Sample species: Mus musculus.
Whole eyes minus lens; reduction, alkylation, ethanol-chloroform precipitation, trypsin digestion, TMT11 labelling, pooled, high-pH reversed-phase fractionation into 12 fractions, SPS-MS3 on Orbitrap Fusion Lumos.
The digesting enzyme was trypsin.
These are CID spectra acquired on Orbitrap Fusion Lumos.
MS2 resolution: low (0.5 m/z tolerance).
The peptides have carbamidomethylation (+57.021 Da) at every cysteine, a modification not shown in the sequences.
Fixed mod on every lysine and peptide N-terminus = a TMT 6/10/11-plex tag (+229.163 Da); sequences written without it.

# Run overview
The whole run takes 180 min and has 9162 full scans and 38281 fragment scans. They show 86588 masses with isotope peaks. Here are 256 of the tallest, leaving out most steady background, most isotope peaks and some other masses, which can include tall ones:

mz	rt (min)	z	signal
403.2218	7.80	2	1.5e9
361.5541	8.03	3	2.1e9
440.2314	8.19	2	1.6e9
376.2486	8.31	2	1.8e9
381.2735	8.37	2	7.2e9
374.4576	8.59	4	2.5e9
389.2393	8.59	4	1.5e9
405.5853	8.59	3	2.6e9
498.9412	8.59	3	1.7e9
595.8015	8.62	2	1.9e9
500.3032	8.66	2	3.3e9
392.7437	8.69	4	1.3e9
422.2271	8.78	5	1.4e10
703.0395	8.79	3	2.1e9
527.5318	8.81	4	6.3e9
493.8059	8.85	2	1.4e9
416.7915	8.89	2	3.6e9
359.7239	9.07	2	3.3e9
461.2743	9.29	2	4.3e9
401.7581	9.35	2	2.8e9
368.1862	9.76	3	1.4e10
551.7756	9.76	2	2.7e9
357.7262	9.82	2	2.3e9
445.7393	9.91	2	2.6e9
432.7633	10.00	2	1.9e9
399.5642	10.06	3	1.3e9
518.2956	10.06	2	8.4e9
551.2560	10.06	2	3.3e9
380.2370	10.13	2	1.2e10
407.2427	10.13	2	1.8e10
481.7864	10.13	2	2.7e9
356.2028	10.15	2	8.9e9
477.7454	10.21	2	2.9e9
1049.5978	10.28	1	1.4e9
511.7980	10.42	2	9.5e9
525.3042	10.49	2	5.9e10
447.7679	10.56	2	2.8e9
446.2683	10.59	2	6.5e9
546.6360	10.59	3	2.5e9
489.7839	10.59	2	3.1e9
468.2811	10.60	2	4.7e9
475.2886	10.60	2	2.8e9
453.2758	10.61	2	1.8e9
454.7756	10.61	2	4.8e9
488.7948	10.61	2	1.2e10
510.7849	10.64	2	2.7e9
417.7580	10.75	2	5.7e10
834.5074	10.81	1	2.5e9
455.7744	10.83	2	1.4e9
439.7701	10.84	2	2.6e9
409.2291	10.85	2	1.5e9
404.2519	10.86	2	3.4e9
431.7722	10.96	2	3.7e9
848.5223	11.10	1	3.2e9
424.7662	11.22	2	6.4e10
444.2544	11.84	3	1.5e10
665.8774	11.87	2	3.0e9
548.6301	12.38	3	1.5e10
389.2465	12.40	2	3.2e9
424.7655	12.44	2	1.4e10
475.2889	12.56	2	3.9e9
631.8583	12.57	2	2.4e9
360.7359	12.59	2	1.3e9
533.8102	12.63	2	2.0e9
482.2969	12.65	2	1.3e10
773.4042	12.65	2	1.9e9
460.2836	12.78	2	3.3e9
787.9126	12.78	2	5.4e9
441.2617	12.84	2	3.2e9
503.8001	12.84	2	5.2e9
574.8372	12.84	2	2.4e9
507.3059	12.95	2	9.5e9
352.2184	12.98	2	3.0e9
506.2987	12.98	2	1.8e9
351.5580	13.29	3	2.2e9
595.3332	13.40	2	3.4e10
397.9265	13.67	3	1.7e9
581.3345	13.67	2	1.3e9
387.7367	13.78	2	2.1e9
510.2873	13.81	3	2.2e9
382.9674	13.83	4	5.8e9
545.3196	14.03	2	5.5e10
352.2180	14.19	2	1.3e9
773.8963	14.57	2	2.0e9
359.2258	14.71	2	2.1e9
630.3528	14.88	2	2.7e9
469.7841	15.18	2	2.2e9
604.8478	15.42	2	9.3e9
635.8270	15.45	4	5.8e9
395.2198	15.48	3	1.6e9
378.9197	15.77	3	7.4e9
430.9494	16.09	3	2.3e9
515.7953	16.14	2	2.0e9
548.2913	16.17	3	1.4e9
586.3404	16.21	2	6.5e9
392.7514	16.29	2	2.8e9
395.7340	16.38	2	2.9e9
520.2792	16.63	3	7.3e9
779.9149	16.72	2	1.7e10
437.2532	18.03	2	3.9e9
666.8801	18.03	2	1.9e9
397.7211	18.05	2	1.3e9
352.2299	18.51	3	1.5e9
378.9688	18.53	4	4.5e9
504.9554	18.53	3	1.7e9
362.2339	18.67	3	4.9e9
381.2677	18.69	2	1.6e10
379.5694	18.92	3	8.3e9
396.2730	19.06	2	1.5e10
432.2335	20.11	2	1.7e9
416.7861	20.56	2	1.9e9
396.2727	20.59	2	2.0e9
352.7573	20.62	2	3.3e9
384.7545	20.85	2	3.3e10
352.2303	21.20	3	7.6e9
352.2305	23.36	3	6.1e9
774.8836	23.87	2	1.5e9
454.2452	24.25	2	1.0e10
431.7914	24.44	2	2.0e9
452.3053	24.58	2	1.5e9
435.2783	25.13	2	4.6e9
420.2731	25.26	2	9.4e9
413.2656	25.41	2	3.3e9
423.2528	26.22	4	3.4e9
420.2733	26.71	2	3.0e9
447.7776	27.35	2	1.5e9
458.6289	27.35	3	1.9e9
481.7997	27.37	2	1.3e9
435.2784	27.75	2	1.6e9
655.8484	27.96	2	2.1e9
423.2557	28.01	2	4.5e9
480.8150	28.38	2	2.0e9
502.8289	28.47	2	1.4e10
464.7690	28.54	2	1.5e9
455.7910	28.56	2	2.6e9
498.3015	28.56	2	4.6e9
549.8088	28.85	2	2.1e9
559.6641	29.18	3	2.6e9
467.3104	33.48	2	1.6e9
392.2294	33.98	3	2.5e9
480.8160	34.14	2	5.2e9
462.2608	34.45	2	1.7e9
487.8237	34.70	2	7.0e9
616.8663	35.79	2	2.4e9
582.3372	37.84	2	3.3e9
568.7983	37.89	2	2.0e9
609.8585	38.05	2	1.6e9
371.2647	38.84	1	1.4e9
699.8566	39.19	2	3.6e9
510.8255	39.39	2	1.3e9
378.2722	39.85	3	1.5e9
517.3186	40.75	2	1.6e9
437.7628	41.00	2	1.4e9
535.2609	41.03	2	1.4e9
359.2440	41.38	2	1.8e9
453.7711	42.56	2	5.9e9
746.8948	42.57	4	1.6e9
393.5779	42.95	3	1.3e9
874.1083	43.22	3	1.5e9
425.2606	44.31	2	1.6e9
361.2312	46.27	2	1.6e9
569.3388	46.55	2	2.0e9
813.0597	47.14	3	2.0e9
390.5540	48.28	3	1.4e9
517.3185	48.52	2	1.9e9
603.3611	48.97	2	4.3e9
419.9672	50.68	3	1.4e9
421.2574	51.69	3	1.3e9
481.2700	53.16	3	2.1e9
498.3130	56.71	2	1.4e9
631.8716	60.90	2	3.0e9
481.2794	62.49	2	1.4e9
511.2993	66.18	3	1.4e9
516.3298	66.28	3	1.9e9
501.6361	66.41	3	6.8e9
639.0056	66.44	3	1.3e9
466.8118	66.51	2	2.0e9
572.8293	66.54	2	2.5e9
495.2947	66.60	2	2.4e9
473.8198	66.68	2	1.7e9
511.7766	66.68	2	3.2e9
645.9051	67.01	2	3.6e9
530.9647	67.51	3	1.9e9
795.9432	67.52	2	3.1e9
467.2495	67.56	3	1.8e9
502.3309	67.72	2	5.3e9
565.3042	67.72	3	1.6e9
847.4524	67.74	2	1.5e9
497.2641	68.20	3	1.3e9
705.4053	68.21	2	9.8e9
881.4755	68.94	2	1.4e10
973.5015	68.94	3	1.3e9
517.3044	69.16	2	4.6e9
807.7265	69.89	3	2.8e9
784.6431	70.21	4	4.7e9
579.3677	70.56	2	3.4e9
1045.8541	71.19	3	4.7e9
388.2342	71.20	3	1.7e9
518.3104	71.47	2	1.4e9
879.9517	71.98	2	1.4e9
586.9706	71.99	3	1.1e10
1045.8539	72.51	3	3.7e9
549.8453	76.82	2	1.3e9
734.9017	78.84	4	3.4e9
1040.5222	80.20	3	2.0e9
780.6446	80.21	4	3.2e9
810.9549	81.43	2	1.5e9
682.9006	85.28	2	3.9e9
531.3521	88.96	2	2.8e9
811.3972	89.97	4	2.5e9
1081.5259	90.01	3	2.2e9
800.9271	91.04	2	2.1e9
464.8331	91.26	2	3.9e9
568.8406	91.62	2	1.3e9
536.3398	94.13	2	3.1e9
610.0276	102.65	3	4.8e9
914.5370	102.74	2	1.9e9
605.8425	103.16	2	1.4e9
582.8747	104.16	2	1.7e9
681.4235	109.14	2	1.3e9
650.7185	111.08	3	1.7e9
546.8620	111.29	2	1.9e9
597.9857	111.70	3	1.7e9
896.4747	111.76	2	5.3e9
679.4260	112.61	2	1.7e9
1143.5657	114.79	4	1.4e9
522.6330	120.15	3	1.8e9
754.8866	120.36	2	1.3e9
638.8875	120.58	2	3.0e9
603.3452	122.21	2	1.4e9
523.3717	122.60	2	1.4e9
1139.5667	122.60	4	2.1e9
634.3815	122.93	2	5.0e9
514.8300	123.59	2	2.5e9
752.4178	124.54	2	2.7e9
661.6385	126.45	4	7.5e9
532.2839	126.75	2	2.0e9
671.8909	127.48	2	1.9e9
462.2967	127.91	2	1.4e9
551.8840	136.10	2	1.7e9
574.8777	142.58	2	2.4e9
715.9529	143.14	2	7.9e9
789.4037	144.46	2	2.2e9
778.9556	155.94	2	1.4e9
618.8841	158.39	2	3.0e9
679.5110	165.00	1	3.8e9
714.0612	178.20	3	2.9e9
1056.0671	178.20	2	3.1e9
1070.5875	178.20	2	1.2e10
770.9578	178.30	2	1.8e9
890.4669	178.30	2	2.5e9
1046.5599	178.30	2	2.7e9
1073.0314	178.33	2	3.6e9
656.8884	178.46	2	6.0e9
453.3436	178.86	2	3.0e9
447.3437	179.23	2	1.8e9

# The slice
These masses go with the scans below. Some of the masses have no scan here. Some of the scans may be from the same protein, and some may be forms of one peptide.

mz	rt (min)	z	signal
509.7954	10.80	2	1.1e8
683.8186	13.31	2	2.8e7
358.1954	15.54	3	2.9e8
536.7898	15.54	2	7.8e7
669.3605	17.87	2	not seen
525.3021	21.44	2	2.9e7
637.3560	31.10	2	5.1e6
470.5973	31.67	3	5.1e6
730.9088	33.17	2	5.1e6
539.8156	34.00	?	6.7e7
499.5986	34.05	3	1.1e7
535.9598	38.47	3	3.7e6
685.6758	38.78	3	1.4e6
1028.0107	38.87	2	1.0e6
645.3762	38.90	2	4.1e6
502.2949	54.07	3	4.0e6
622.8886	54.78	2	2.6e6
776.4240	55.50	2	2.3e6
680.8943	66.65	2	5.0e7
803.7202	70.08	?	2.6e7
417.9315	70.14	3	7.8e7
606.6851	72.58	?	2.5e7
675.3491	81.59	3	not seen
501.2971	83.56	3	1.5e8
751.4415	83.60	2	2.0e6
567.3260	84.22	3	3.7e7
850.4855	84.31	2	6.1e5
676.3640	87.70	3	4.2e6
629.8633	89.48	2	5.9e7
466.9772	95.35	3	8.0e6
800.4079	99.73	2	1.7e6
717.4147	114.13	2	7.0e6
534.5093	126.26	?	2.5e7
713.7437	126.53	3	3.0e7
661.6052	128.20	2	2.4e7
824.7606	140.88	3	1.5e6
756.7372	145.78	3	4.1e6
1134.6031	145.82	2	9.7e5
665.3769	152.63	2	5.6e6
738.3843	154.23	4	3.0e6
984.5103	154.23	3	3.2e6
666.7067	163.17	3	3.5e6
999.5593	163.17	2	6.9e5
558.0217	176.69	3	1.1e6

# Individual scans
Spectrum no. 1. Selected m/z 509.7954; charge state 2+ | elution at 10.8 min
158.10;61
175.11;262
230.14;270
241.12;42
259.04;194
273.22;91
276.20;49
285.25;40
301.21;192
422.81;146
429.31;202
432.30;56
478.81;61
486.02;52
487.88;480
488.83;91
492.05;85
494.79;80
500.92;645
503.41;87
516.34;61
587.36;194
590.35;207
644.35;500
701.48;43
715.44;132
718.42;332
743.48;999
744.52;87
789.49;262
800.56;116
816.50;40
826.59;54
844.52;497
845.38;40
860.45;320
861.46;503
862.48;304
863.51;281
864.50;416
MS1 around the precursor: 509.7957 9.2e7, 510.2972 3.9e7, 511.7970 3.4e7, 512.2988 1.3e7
Peak labels:
y1 175.11
y2 276.20
y4 432.30
y5 503.41
y6 590.35
y7 718.42
b1 301.21
b2 429.31
b3 516.34
b4 587.36
b5 644.35
b6 743.48
b7 844.52
y1-NH3 158.10
y7-NH3 701.48
b7-H2O 826.59
a1 273.22
a6 715.44
a7 816.50
p-H2O^2 500.92
b6 iso1 744.52
b7 iso1 845.38
Likeliest peptide: AQSAGVTR
Confidence: 99%
Next best: none
From: Calpastatin (Cast, P51125)

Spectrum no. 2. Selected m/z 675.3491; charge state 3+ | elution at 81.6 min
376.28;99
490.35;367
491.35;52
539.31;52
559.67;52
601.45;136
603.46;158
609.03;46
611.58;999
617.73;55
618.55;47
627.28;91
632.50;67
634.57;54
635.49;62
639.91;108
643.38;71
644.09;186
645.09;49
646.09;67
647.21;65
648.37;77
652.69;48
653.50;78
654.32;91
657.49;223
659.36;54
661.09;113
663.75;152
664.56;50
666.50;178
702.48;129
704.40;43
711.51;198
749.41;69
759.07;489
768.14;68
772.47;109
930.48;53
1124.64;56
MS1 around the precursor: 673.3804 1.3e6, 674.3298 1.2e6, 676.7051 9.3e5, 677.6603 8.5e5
Peak labels:
y1 376.28
y2 490.35
y3 603.46
y4 704.40
y9^2 627.28
b4 659.36
b5 772.47
b7 930.48
b10^2 661.09
b11^2 711.51
b11-H2O^2 702.48
b12-H2O^2 759.07
y2 iso1 491.35
Likeliest peptide: QN[Deamidated]ADISAM[Oxidation]QDTINK
Confidence: 65%
Next best: Q[Deamidated]NADISAM[Oxidation]QDTINK (30%)
From: Neurofilament light polypeptide (Nefl, P08551)

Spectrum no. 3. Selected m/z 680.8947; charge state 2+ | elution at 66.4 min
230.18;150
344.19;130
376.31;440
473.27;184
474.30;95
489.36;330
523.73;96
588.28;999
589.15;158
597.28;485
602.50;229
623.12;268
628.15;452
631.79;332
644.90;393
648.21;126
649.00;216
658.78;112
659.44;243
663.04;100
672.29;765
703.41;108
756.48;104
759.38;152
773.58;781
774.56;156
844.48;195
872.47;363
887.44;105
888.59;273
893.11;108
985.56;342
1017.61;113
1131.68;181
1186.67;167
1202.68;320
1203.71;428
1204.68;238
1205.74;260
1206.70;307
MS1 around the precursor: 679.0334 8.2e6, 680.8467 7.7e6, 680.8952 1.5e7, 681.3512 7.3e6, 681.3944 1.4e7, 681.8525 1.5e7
Peak labels:
y1 376.31
y5 773.58
y6 887.44
b2 474.30
b3 588.28
b4 659.44
b7 985.56
y5-NH3 756.48
p-H2O^2 672.29
b3 iso1 589.15
y5 iso1 774.56
Likeliest peptide: EDNANLVK
Confidence: 70%
Next best: EDNANVLK (25%)
From: DCN1-like protein (Dcun1d5, A0A1N9M8A6), if the peptide is right

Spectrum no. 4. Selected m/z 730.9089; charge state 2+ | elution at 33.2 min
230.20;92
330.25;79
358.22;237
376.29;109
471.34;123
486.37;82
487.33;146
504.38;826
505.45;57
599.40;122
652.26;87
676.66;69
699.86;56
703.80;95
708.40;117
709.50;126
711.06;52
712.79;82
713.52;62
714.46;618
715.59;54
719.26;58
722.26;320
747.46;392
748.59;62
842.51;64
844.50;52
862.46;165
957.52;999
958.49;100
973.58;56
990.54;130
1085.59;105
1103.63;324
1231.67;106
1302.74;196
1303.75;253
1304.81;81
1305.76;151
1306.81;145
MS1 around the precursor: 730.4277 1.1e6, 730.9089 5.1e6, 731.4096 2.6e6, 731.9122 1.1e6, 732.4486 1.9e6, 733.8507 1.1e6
Peak labels:
y1 376.29
y2 504.38
y4 747.46
y5 862.46
y6 990.54
y7 1103.63
b1 358.22
b2 471.34
b3 599.40
b4 714.46
b5 842.51
b6 957.52
b7 1085.59
y2-H2O 486.37
y2-NH3 487.33
y5-H2O 844.50
y6-NH3 973.58
a1 330.25
p-H2O^2 722.26
y2 iso1 505.45
b4 iso1 715.59
y4 iso1 748.59
b6 iso1 958.49
Likeliest peptide: QLQDQDQK
Confidence: 99%
Next best: none
From: F-box only protein 28 (Fbxo28, Q8BIG4)

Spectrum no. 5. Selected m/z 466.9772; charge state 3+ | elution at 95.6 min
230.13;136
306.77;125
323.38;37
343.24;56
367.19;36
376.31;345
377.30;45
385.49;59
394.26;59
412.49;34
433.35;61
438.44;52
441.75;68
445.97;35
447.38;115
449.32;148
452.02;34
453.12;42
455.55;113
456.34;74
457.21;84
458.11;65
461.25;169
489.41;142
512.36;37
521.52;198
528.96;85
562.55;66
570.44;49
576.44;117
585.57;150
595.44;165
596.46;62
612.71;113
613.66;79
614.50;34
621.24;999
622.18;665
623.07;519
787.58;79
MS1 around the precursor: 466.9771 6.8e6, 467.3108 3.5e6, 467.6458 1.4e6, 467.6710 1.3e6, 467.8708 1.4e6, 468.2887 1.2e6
Peak labels:
y1 376.31
y2 489.41
y3 576.44
y5 787.58
y5^2 394.26
y7^2 528.96
b1 343.24
b3^2 306.77
b5^2 412.49
b7^2 512.36
b2-H2O 438.44
b3-NH3 595.44
p-H2O^3 461.25
y1 iso1 377.30
b3-NH3 iso1 596.46
Likeliest peptide: LLRPNSLK
Confidence: 99%
Next best: none
From: MAP kinase-activating death domain protein (Madd, Q80U28)

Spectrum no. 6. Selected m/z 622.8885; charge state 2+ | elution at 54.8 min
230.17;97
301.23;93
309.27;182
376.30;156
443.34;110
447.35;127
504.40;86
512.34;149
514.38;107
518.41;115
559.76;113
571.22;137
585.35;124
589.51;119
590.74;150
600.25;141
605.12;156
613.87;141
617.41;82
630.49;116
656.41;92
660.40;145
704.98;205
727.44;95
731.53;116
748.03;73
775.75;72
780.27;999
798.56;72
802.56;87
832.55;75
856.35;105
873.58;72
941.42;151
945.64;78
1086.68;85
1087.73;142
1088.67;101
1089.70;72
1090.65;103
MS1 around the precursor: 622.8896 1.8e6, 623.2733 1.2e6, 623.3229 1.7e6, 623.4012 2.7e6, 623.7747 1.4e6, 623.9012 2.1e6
Peak labels:
y1 376.30
y2 447.35
y3 518.41
y4 589.51
y5 660.40
y6 731.53
y7 802.56
y8 873.58
b1 301.23
b3 443.34
b4 514.38
b5 585.35
b6 656.41
b7 727.44
b8 798.56
p-H2O^2 613.87
Likeliest peptide: AAAAAAAAAK
Confidence: 99%
Next best: none
From: Large ribosomal subunit protein eL14 (Rpl14, Q9CR57) (or a close relative)

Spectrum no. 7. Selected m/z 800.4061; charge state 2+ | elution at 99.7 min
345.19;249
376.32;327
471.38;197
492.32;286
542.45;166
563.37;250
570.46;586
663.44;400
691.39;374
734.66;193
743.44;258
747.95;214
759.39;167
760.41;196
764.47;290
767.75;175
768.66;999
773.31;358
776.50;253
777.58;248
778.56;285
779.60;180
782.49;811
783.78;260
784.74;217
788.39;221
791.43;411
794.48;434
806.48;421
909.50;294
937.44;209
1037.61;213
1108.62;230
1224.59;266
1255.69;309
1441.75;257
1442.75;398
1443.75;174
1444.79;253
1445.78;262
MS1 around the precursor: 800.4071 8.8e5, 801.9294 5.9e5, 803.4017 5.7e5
Peak labels:
y1 376.32
y4 663.44
y5 794.48
y6 909.50
y7 1037.61
y8 1108.62
y9 1255.69
b1 345.19
b2 492.32
b3 563.37
b4 691.39
b5 806.48
b6 937.44
b9 1224.59
y5-H2O 776.50
b5-H2O 788.39
p-H2O^2 791.43
Likeliest peptide: DFAQDMGTEK
Confidence: 99%
Next best: none
From: Excitatory amino acid transporter 5 (Slc1a7, Q8JZR4)

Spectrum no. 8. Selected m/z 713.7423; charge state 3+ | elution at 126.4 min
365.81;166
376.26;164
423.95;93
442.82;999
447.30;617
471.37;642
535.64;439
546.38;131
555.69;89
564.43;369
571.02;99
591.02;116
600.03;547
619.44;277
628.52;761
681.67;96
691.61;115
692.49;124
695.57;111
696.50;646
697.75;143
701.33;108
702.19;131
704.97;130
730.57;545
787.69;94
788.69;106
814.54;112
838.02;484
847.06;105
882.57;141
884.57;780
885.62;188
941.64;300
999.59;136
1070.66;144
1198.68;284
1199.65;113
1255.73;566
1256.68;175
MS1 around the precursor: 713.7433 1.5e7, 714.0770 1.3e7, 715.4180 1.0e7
Peak labels:
y1 376.26
y2 447.30
y3 546.38
y5 730.57
y5^2 365.81
y7 884.57
y7^2 442.82
y8 941.64
y10^2 535.64
y11^2 571.02
b2 471.37
b4 701.33
b5 814.54
b7 999.59
b8 1070.66
b9^2 564.43
b10 1198.68
b10^2 600.03
b11 1255.73
b11^2 628.52
b16^2 847.06
b17^2 882.57
b10-H2O^2 591.02
b11-H2O^2 619.44
b13-H2O^2 696.50
b15-H2O^2 788.69
b16-H2O^2 838.02
y7 iso1 885.62
b10 iso1 1199.65
b11 iso1 1256.68
Likeliest peptide: LQETLGQAGAGPGPSVAK
Confidence: 99%
Next best: none
From: Tyrosine-protein phosphatase non-receptor type 23 (Ptpn23, Q6PB44)

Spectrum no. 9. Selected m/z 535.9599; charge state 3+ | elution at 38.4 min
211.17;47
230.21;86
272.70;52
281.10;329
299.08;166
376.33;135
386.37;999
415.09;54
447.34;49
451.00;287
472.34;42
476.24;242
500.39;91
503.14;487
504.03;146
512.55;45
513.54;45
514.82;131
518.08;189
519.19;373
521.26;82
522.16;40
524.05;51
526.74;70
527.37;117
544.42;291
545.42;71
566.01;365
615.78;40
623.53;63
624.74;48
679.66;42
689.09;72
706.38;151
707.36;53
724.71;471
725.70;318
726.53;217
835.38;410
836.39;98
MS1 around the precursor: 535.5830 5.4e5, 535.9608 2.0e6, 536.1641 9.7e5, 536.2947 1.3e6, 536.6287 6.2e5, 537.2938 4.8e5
Peak labels:
y1 376.33
y2 447.34
y3 544.42
y3^2 272.70
y5^2 386.37
y6^2 451.00
y8^2 566.01
y9^2 623.53
b2 476.24
b4 706.38
b5 835.38
b9^2 615.78
y3-NH3 527.37
y3 iso1 545.42
b4 iso1 707.36
b5 iso1 836.39
Likeliest peptide: MDTEEARPAK
Confidence: 99%
Next best: none
From: RNA-binding protein PNO1 (Pno1, Q9CPS7)

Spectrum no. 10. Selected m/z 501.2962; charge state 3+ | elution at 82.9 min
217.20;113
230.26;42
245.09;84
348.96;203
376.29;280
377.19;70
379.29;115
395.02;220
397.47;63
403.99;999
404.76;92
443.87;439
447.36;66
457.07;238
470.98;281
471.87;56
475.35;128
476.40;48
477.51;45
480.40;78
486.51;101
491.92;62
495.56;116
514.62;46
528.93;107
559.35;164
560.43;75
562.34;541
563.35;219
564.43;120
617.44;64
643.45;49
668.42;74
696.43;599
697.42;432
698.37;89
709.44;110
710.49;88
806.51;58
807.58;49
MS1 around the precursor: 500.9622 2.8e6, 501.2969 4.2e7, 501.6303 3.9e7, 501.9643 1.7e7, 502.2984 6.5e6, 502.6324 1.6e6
Peak labels:
y1 376.29
y2 475.35
y3 562.34
y4 709.44
y5 806.51
y5^2 403.99
b3 559.35
b4 696.43
b4^2 348.96
b5^2 397.47
b6^2 470.98
p-H2O^3 495.56
y1 iso1 377.19
y2 iso1 476.40
b3 iso1 560.43
y3 iso1 563.35
Likeliest peptide: TVEHPFSVK
Confidence: 98%
Next best: none
From: Alpha-2-macroglobulin-P (A2m, Q6GQT1)

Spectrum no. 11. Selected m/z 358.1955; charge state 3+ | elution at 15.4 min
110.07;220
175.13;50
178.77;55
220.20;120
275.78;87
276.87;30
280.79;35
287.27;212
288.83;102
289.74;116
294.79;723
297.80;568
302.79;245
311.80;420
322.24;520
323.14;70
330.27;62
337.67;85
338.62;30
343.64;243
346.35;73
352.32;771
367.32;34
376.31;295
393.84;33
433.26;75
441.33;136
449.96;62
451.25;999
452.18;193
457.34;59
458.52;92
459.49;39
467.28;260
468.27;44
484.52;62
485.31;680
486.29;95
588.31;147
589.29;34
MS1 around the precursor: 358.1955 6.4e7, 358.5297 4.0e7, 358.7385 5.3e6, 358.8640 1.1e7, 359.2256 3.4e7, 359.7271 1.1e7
Peak labels:
y1 175.13
y2 322.24
y3 451.25
y4 588.31
y4^2 294.79
y6^2 393.84
b1 287.27
b3 485.31
b4^2 311.80
b5^2 376.31
b6^2 449.96
y3-H2O 433.26
b3-H2O 467.28
b4-H2O^2 302.79
a3 457.34
p-H2O^3 352.32
immonium H 110.07
y3 iso1 452.18
b3-H2O iso1 468.27
b3 iso1 486.29
y4 iso1 589.29
Likeliest peptide: GPTHEFR
Confidence: 99%
Next best: none
From: Alpha-2-macroglobulin-P (A2m, Q6GQT1)

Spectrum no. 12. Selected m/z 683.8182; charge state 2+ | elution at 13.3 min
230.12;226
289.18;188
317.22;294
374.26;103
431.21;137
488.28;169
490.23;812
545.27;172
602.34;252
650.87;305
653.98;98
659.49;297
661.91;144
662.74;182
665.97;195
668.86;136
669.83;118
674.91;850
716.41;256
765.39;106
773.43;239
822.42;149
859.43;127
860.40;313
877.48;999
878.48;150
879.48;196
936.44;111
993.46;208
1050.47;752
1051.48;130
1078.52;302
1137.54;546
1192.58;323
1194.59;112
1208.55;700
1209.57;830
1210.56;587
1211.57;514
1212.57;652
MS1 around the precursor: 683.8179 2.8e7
Peak labels:
y3 289.18
y8 765.39
y9 822.42
y10 879.48
y11 936.44
y12 993.46
y13 1050.47
b1 317.22
b2 374.26
b3 431.21
b4 488.28
b5 545.27
b6 602.34
b7 659.49
b8 716.41
b9 773.43
b10 860.40
b11 1078.52
b13 1192.58
y4-NH3 490.23
p-H2O^2 674.91
y13 iso1 1051.48
Likeliest peptide: SGGGGGGGGSW[Dioxidation]GGR
Confidence: 90%
Next best: none
From: Heterogeneous nuclear ribonucleoprotein A0 (Hnrnpa0, Q9CX86)

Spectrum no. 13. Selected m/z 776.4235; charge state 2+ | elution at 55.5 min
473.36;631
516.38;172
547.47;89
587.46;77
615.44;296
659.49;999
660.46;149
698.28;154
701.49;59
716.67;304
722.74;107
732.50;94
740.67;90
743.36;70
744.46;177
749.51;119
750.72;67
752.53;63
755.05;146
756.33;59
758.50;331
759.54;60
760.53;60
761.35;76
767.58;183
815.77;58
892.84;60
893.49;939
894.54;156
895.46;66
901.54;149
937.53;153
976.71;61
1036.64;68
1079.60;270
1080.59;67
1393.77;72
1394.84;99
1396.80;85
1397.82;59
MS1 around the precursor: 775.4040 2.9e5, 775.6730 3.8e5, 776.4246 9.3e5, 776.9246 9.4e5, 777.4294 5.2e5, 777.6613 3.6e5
Peak labels:
y2 473.36
y4 659.49
y6 937.53
y7 1036.64
b4 516.38
b5 615.44
b7 893.49
b9 1079.60
y5-H2O 756.33
b6-H2O 760.53
a5 587.46
p-H2O^2 767.58
y4 iso1 660.46
b7 iso1 894.54
b9 iso1 1080.59
Likeliest peptide: ASGAVYN[Deamidated]GEPK
Confidence: 70%
Next best: none
From: Sphingosine-1-phosphate lyase 1 (Sgpl1, Q8R0X7), if the peptide is right

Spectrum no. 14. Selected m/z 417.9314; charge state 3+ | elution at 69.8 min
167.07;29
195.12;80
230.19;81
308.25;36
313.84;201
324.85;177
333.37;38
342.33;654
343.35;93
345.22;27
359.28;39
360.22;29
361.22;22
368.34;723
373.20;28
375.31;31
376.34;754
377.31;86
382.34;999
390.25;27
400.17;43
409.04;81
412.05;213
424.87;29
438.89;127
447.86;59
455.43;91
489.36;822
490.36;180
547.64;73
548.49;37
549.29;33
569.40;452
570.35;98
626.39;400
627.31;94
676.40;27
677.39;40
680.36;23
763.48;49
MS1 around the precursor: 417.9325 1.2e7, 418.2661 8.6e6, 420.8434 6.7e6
Peak labels:
y1 376.34
y2 489.36
y4^2 342.33
y6^2 455.43
b3 569.40
b5 763.48
b5^2 382.34
b6^2 438.89
y1-NH3 359.28
b4^2 or y3^2 313.84
y3 or b4 626.39
p-H2O^3 412.05
y1 iso1 377.31
y2 iso1 490.36
b3 iso1 570.35
Likeliest peptide: LPEGHLK
Confidence: 99%
Next best: none
From: Heat shock 70 kDa protein 12A (Hspa12a, Q8K0U4)

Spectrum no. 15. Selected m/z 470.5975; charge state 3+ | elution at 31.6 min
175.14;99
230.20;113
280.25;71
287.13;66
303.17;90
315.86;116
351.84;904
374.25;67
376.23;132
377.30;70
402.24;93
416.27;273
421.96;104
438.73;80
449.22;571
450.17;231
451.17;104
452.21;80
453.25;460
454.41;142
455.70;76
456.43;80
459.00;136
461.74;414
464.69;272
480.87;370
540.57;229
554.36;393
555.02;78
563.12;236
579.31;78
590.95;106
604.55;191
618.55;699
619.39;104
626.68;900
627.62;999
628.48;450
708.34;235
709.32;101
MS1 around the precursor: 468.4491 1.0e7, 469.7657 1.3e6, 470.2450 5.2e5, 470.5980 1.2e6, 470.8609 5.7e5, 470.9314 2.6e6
Peak labels:
y1 175.14
y2 303.17
y4 579.31
y5 708.34
b2^2 351.84
b3^2 416.27
b4^2 480.87
b5^2 554.36
b6^2 618.55
p-H2O^3 464.69
y5 iso1 709.32
Likeliest peptide: KDEEFQR
Confidence: 98%
Next best: none
From: Putative divalent cation/proton antiporter TMEM165 (Tmem165, P52875)

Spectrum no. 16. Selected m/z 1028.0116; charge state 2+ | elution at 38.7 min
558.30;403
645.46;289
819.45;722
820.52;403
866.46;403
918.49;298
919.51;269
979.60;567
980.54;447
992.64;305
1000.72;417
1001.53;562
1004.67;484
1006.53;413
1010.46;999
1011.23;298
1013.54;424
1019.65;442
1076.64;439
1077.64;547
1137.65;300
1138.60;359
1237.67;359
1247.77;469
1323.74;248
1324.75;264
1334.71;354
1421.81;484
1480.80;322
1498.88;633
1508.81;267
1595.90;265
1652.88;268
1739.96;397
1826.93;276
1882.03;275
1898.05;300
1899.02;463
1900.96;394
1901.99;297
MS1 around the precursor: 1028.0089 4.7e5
Peak labels:
y5 558.30
y6 645.46
y8 819.45
y9 918.49
y11 1076.64
b8 866.46
b9 979.60
b11 1137.65
b13 1323.74
y8 iso1 820.52
b9 iso1 980.54
Likeliest peptide: SSGSSSSGLGTVSSSPASQR
Confidence: 90%
Next best: none
From: Histone lysine demethylase PHF8 (Phf8, Q80TJ7)

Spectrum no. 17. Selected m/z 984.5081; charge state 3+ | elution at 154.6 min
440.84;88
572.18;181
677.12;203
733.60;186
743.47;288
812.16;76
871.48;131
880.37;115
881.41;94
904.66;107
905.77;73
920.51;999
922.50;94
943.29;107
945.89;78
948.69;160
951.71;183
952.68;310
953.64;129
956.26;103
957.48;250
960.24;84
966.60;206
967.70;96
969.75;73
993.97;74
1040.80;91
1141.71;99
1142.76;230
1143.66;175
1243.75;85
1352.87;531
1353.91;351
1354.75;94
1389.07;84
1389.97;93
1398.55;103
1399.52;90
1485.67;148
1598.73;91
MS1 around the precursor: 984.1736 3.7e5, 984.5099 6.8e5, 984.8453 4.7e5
Peak labels:
y5 871.48
y8 1142.76
y8^2 572.18
y10 1352.87
y10^2 677.12
y11^2 733.60
y15^2 956.26
b6 880.37
b6^2 440.84
b8 1141.71
b11 1485.67
b11^2 743.47
b12 1598.73
b17^2 1040.80
b21^2 1389.07
y8 iso1 1143.66
y10 iso1 1353.91
Likeliest peptide: GTFCNACTTNELPLPSSIKPER at M+1
Confidence: 90%
Next best: none
From: Isoform 2 of Protein RUFY3 (Rufy3, Q9D394-2) (or a close relative)

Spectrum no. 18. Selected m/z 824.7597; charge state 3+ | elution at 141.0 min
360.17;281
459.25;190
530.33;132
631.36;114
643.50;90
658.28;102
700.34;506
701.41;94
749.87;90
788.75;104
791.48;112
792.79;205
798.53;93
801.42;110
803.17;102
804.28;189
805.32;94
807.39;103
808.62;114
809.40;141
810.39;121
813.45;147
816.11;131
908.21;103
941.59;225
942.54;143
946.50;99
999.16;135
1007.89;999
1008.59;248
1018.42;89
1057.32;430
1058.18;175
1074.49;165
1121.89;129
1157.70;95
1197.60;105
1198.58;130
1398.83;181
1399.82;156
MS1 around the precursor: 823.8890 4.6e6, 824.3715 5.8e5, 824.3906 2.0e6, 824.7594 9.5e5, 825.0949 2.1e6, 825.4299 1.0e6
Peak labels:
y3 360.17
y4 459.25
y5 530.33
y8 946.50
y9 1074.49
b5 813.45
b6 941.59
b8 1157.70
b9^2 643.50
b10 1398.83
b13^2 908.21
b15^2 1007.89
y7-NH3 801.42
y6 or y11^2 658.28
b4 or b10^2 700.34
b16^2 or y18^2 1057.32
b6 iso1 942.54
b10 iso1 1399.82
Likeliest peptide: EDLILQSEQIQQCQAVQGR
Confidence: 99%
Next best: none
From: Adhesion G protein-coupled receptor E1 (Adgre1, Q61549)

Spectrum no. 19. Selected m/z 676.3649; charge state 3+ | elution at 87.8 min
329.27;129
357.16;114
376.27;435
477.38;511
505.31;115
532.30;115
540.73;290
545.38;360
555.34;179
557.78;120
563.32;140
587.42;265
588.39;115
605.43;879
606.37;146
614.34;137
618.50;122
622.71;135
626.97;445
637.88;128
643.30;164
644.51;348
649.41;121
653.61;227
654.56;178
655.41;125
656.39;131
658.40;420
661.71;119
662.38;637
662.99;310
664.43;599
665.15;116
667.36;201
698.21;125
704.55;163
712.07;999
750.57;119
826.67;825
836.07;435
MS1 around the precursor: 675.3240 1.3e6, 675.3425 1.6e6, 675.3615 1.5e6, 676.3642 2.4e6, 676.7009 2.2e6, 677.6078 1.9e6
Peak labels:
y1 376.27
y2 477.38
y3 605.43
y4 704.55
b1 329.27
b3 555.34
b7^2 505.31
b8^2 540.73
b10^2 626.97
b11^2 662.38
b12^2 712.07
b14^2 826.67
y3-H2O 587.42
b11-H2O^2 653.61
y3 iso1 606.37
Likeliest peptide: VPEPNENAGDAVQTK
Confidence: 90%
Next best: none
From: Pogo transposable element with ZNF domain (Pogz, Q8BZH4)

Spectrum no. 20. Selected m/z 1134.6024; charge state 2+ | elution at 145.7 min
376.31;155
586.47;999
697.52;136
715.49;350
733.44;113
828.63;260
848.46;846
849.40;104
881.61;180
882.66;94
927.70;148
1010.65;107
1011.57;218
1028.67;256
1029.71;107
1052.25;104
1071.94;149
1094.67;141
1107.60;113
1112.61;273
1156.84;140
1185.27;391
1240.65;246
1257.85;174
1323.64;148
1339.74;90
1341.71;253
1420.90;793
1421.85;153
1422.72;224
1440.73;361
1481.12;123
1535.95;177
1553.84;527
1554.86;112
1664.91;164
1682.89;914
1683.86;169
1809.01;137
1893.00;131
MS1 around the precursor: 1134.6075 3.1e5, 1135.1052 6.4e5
Peak labels:
y1 376.31
y3 586.47
y4 715.49
y5 828.63
y6 927.70
y7 1028.67
y9 1156.84
y10 1257.85
y11 1420.90
y12 1535.95
y15 1809.01
b5 733.44
b6 848.46
b7 1011.57
b8 1112.61
b10 1240.65
b11 1341.71
b12 1440.73
b13 1553.84
b14 1682.89
b16 1893.00
y4-H2O 697.52
y7-H2O 1010.65
b8-H2O 1094.67
b11-H2O 1323.64
b12-H2O 1422.72
y13 or b14-H2O 1664.91
b6 iso1 849.40
y7 iso1 1029.71
y11 iso1 1421.85
b13 iso1 1554.86
b14 iso1 1683.86
Likeliest peptide: TEGSEDYTGATVIEPLK
Confidence: 99%
Next best: none
From: DNA polymerase delta catalytic subunit (Pold1, P52431)

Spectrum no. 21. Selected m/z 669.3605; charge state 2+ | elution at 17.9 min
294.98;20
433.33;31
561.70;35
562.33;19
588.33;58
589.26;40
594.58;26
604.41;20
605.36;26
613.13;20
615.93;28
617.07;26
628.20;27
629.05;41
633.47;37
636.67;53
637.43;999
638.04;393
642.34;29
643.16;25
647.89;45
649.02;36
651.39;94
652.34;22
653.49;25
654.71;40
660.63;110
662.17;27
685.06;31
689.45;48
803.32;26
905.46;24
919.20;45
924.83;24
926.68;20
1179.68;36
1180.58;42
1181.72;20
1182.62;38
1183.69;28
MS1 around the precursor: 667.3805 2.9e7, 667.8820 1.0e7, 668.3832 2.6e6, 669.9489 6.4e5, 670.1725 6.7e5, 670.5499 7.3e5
Peak labels:
y2 433.33
y3 562.33
y4 633.47
b6 905.46
p-H2O^2 660.63
Likeliest peptide: AM[Oxidation]EQAEGK
Confidence: 30%
Next best: none
From: Chromodomain-helicase-DNA-binding protein 7 (Chd7, A2AJK6), if the peptide is right

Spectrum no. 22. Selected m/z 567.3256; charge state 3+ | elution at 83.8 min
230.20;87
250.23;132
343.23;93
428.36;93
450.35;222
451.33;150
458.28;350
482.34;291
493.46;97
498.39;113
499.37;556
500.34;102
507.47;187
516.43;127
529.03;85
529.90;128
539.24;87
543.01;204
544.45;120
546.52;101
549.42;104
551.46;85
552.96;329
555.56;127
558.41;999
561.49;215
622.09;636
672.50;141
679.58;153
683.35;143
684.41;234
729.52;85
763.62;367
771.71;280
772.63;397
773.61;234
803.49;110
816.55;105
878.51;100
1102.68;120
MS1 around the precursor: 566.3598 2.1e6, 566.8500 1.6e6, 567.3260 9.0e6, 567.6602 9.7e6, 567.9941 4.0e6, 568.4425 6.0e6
Peak labels:
y4 499.37
y4^2 250.23
y13^2 622.09
y14^2 679.58
b1 343.23
b2 458.28
b4 672.50
b5 729.52
b6 816.55
b9^2 516.43
b10 1102.68
b14^2 763.62
y4-NH3 482.34
b7-H2O^2 428.36
b9-H2O^2 507.47
b10-H2O^2 543.01
p-H2O^3 561.49
y4 iso1 500.34
Likeliest peptide: LDLTGSGGTAVPARR
Confidence: 99%
Next best: none
From: Heat shock 70 kDa protein 12A (Hspa12a, Q8K0U4)

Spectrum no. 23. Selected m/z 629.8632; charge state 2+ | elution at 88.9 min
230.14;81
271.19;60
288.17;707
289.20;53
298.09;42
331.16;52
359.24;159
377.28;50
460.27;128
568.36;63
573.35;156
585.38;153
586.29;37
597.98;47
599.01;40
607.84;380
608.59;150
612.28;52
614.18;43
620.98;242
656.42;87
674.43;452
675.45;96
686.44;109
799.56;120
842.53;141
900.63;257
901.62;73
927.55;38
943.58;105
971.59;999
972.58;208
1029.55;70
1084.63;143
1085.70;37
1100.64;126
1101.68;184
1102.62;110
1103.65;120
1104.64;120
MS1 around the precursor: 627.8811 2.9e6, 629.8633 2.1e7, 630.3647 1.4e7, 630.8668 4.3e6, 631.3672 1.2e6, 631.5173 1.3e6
Peak labels:
y2 288.17
y5 585.38
y6 686.44
y7 799.56
y8 900.63
b1 359.24
b2 460.27
b3 573.35
b4 674.43
b6 842.53
b7 971.59
b8 1084.63
y2-NH3 271.19
y5-NH3 568.36
b4-H2O 656.42
a1 331.16
a7 943.58
p-H2O^2 620.98
y5 iso1 586.29
b4 iso1 675.45
y8 iso1 901.62
b7 iso1 972.58
b8 iso1 1085.70
Likeliest peptide: ETLTPAELR
Confidence: 99%
Next best: none
From: Protein S100-A14 (S100a14, Q9D2Q8)

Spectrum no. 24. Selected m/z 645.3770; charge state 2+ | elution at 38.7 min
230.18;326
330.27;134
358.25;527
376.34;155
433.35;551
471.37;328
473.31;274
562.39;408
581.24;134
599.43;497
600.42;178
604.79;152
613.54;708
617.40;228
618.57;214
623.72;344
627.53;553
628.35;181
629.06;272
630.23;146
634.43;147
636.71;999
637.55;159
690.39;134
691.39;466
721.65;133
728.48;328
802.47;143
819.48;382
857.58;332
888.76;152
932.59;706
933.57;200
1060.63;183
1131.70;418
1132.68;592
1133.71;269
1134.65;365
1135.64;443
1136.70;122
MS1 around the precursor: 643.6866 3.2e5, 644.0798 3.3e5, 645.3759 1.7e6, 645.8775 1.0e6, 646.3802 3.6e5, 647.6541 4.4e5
Peak labels:
y1 376.34
y2 433.35
y3 562.39
y4 691.39
y5 819.48
y6 932.59
b1 358.25
b2 471.37
b3 599.43
b4 728.48
b5 857.58
y5-NH3 802.47
a1 330.27
p-H2O^2 636.71
b3 iso1 600.42
y6 iso1 933.57
Likeliest peptide: QLQEEGK
Confidence: 99%
Next best: none
From: Copper-transporting ATPase 1 (Atp7a, Q64430) (or a close relative)

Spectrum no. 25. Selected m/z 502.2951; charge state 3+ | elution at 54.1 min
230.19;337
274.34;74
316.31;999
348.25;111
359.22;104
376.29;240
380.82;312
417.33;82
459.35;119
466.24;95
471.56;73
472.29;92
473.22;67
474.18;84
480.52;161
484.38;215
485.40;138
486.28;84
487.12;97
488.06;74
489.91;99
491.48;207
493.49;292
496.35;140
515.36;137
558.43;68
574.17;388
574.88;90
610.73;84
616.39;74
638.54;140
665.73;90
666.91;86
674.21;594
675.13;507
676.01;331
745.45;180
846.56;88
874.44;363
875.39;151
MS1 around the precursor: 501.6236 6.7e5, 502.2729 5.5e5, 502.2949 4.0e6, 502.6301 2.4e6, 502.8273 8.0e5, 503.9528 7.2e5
Peak labels:
y1 376.29
y3^2 316.31
y4^2 380.82
y8^2 574.17
b1 359.22
b2 472.29
b4 616.39
b5 745.45
b6 874.44
b7^2 487.12
y2-NH3 515.36
p-H2O^3 496.35
b6 iso1 875.39
Likeliest peptide: ELGSEEVRK
Confidence: 99%
Next best: none
From: Zinc finger and BTB domain-containing protein 14 (Zbtb14, Q08376)

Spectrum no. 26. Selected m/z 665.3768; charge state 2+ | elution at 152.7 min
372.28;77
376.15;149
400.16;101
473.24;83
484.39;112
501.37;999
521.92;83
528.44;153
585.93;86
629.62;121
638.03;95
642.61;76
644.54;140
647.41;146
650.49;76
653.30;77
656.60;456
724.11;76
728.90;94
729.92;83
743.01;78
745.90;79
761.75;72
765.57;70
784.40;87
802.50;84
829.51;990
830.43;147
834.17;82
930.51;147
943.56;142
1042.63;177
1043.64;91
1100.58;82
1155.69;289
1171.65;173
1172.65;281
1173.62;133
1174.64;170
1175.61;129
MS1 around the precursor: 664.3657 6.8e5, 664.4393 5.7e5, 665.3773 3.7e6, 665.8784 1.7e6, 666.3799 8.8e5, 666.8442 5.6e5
Peak labels:
y4 501.37
y6 802.50
y7 930.51
y8 1043.64
b3 528.44
b5 829.51
b6 943.56
b7 1042.63
b8 1155.69
y4-NH3 484.39
a2 372.28
p-H2O^2 656.60
b5 iso1 830.43
Likeliest peptide: GLQWDNVLR
Confidence: 99%
Next best: none
From: N-acetylgalactosamine kinase (Galk2, Q68FH4)

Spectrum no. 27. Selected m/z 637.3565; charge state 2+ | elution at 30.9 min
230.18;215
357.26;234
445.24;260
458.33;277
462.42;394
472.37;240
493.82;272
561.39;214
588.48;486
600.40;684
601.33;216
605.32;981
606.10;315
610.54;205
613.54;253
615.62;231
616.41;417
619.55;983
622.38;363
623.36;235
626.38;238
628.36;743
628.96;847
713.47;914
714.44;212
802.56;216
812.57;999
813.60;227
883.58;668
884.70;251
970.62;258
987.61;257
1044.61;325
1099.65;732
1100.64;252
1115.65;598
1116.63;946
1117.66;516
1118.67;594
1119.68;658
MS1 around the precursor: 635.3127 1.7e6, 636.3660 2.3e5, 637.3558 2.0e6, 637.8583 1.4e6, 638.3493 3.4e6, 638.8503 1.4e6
Peak labels:
y4 462.42
y5 561.39
y7 802.56
y9 987.61
b3 472.37
b4 600.40
b5 713.47
b6 812.57
b7 883.58
b8 970.62
b9 1099.65
y4-NH3 445.24
p-H2O^2 628.36
b4 iso1 601.33
b5 iso1 714.44
b6 iso1 813.60
b7 iso1 884.70
b9 iso1 1100.64
Likeliest peptide: GGQQLVASER
Confidence: 99%
Next best: none
From: Obscurin-like protein 1 (Obsl1, D3YYU8)

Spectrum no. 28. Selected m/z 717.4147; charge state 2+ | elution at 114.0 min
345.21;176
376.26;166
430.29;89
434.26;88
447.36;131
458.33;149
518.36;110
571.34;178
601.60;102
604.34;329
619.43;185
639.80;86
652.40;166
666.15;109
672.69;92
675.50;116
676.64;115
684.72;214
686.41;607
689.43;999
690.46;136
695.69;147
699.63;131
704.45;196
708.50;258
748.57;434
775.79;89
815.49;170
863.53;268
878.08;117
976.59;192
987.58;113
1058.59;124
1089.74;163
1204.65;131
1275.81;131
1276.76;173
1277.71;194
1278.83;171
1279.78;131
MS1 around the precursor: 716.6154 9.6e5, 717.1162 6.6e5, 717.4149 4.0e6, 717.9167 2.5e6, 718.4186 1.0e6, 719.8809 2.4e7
Peak labels:
y1 376.26
y2 447.36
y3 518.36
y4 619.43
y5 748.57
y6 863.53
y7 976.59
y8 1089.74
b1 345.21
b2 458.33
b3 571.34
b4 686.41
b5 815.49
b7 987.58
b8 1058.59
a2 or y2-NH3 430.29
p-H2O^2 708.50
Likeliest peptide: DILDETAAK
Confidence: 99%
Next best: none
From: Immunity-related GTPase family M protein 2 (Irgm2, A0A140LIF8)

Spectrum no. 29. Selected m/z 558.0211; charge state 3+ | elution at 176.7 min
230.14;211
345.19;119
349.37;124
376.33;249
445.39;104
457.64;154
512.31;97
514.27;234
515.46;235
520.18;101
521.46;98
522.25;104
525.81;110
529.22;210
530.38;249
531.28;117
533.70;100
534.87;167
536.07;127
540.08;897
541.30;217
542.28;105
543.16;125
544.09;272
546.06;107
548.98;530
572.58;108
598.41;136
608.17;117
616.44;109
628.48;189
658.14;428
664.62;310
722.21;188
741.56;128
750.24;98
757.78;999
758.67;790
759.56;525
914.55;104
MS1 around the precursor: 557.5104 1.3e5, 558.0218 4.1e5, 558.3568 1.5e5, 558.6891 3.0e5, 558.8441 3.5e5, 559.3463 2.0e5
Peak labels:
y1 376.33
y8^2 572.58
y9^2 608.17
y10^2 664.62
b1 345.19
b4 616.44
b7 914.55
b7^2 457.64
y2-NH3 515.46
y3-NH3 628.48
y4-NH3 741.56
b4-H2O 598.41
b5-H2O^2 349.37
b8^2 or y2-H2O 514.27
b3 or y7^2 529.22
Likeliest peptide: DLASVQALLRK
Confidence: 99%
Next best: none
From: Spectrin alpha chain, non-erythrocytic 1 (Sptan1, P16546)

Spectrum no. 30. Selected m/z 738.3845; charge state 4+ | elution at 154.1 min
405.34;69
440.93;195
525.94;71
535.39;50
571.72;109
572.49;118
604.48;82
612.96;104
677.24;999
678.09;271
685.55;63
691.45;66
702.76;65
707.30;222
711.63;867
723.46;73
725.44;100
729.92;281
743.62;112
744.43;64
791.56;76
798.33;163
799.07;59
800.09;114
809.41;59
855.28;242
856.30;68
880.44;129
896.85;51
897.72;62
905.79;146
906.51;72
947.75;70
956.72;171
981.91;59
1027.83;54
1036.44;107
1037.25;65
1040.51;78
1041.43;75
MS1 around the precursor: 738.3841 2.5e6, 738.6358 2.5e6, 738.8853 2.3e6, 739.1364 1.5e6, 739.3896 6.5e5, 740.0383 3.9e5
Peak labels:
y12^2 798.33
y14^2 905.79
y16^2 1036.44
b3 535.39
b5 809.41
b6 880.44
b6^2 440.93
b11^2 743.62
b12^2 800.09
b4-H2O or y10^2 677.24
y13^2 or y20^3 855.28
Likeliest peptide: GTFCNACTTNELPLPSSIKPER
Confidence: 90%
Next best: none
From: Isoform 2 of Protein RUFY3 (Rufy3, Q9D394-2) (or a close relative)

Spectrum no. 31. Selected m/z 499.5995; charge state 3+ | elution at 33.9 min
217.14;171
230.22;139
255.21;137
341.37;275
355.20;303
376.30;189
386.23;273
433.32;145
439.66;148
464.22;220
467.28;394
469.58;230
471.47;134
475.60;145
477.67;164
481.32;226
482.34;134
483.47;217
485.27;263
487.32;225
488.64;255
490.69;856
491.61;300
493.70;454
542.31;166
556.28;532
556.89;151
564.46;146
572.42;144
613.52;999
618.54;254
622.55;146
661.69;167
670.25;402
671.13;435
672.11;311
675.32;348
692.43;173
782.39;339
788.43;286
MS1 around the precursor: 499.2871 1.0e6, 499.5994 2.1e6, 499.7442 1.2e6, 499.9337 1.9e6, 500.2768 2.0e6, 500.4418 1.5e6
Peak labels:
y3 386.23
y5 675.32
y6 788.43
b4^2 355.20
b8^2 613.52
y2-NH3 255.21
b4-NH3 692.43
y9^2 or b7^2 556.28
p-H2O^3 493.70
Likeliest peptide: RPPEICENPR
Confidence: 99%
Next best: none
From: Calpain-3 (Capn3, Q64691)

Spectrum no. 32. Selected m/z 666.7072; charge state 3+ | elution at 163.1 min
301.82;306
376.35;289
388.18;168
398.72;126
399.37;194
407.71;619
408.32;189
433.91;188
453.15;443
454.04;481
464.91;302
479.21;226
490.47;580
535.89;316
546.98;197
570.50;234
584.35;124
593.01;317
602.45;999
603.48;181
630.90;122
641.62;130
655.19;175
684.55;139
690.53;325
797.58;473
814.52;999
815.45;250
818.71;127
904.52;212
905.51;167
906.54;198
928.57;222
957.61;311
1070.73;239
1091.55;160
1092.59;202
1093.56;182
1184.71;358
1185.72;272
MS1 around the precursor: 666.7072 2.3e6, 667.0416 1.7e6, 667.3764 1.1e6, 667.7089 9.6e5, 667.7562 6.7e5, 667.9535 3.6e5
Peak labels:
y1 376.35
y3 602.45
y3^2 301.82
y5 814.52
y5^2 407.71
y6 928.57
y6^2 464.91
b3 570.50
b4 684.55
b5 797.58
b6 957.61
b6^2 479.21
b7 1070.73
b7^2 535.89
b8 1184.71
b8^2 593.01
b9^2 641.62
y3 iso1 603.48
y5 iso1 815.45
b8 iso1 1185.72
Likeliest peptide: QLVNICINPDPEK
Confidence: 99%
Next best: none
From: Serine/threonine-protein kinase Nek7 (Nek7, Q9ES74)

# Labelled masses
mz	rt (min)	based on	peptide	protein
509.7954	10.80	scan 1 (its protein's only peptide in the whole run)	AQSAGVTR	Cast (rests on one peptide)
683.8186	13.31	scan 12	SGGGGGGGGSW[Dioxidation]GGR	Hnrnpa0
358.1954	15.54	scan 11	GPTHEFR	A2m
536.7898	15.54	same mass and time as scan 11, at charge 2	GPTHEFR	A2m
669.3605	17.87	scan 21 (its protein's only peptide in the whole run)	AM[Oxidation]EQAEGK (only a guess)	Chd7, if the peptide is right (rests on one peptide)
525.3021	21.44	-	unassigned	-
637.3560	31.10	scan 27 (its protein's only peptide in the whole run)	GGQQLVASER	Obsl1 (rests on one peptide)
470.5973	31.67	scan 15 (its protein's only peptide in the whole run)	KDEEFQR	Tmem165 (rests on one peptide)
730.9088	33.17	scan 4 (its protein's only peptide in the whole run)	QLQDQDQK	Fbxo28 (rests on one peptide)
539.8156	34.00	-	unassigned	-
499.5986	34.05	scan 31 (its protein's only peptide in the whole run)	RPPEICENPR	Capn3 (rests on one peptide)
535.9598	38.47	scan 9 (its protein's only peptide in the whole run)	MDTEEARPAK	Pno1 (rests on one peptide)
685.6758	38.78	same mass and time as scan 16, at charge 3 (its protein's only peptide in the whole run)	SSGSSSSGLGTVSSSPASQR	Phf8 (rests on one peptide)
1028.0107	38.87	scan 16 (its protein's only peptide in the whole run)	SSGSSSSGLGTVSSSPASQR	Phf8 (rests on one peptide)
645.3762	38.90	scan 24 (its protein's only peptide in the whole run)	QLQEEGK	Atp7a (or a close relative) (rests on one peptide)
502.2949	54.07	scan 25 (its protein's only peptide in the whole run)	ELGSEEVRK	Zbtb14 (rests on one peptide)
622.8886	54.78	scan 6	AAAAAAAAAK	Rpl14 (or a close relative)
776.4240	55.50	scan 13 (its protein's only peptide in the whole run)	ASGAVYN[Deamidated]GEPK (uncertain)	Sgpl1, if the peptide is right (rests on one peptide)
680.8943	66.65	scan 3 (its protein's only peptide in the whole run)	EDNANLVK (uncertain)	Dcun1d5, if the peptide is right (rests on one peptide)
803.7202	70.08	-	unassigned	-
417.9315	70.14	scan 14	LPEGHLK	Hspa12a
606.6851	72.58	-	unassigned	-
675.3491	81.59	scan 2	QN[Deamidated]ADISAM[Oxidation]QDTINK (site uncertain)	Nefl
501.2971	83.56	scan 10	TVEHPFSVK	A2m
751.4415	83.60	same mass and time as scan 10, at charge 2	TVEHPFSVK	A2m
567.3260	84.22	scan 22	LDLTGSGGTAVPARR	Hspa12a
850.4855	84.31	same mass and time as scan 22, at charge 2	LDLTGSGGTAVPARR	Hspa12a
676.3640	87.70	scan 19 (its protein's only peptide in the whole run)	VPEPNENAGDAVQTK	Pogz (rests on one peptide)
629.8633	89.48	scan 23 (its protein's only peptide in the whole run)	ETLTPAELR	S100a14 (rests on one peptide)
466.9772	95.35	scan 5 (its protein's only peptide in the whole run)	LLRPNSLK	Madd (rests on one peptide)
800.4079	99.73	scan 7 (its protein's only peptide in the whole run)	DFAQDMGTEK	Slc1a7 (rests on one peptide)
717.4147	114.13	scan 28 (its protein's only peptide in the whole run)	DILDETAAK	Irgm2 (rests on one peptide)
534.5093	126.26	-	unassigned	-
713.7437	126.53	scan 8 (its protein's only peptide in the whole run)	LQETLGQAGAGPGPSVAK	Ptpn23 (rests on one peptide)
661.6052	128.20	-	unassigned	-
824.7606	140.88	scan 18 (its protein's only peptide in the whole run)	EDLILQSEQIQQCQAVQGR	Adgre1 (rests on one peptide)
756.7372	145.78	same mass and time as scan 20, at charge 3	TEGSEDYTGATVIEPLK	Pold1
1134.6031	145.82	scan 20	TEGSEDYTGATVIEPLK	Pold1
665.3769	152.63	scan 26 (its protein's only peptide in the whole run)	GLQWDNVLR	Galk2 (rests on one peptide)
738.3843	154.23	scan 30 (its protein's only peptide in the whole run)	GTFCNACTTNELPLPSSIKPER	Rufy3 (or a close relative) (rests on one peptide)
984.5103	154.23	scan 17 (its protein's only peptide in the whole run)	GTFCNACTTNELPLPSSIKPER at M+1	Rufy3 (or a close relative) (rests on one peptide)
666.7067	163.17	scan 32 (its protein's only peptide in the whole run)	QLVNICINPDPEK	Nek7 (rests on one peptide)
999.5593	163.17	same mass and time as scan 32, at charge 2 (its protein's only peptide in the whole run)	QLVNICINPDPEK	Nek7 (rests on one peptide)
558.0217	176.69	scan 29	DLASVQALLRK	Sptan1

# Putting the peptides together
- Scans 10 and 11: 2 peptides of Alpha-2-macroglobulin-P (A2m, Q6GQT1). These scans cover residues 115-121 and 220-228 of its 1474 residues.
- Scans 14 and 22: 2 peptides of Heat shock 70 kDa protein 12A (Hspa12a, Q8K0U4). These scans cover residues 330-336 and 626-640 of its 675 residues.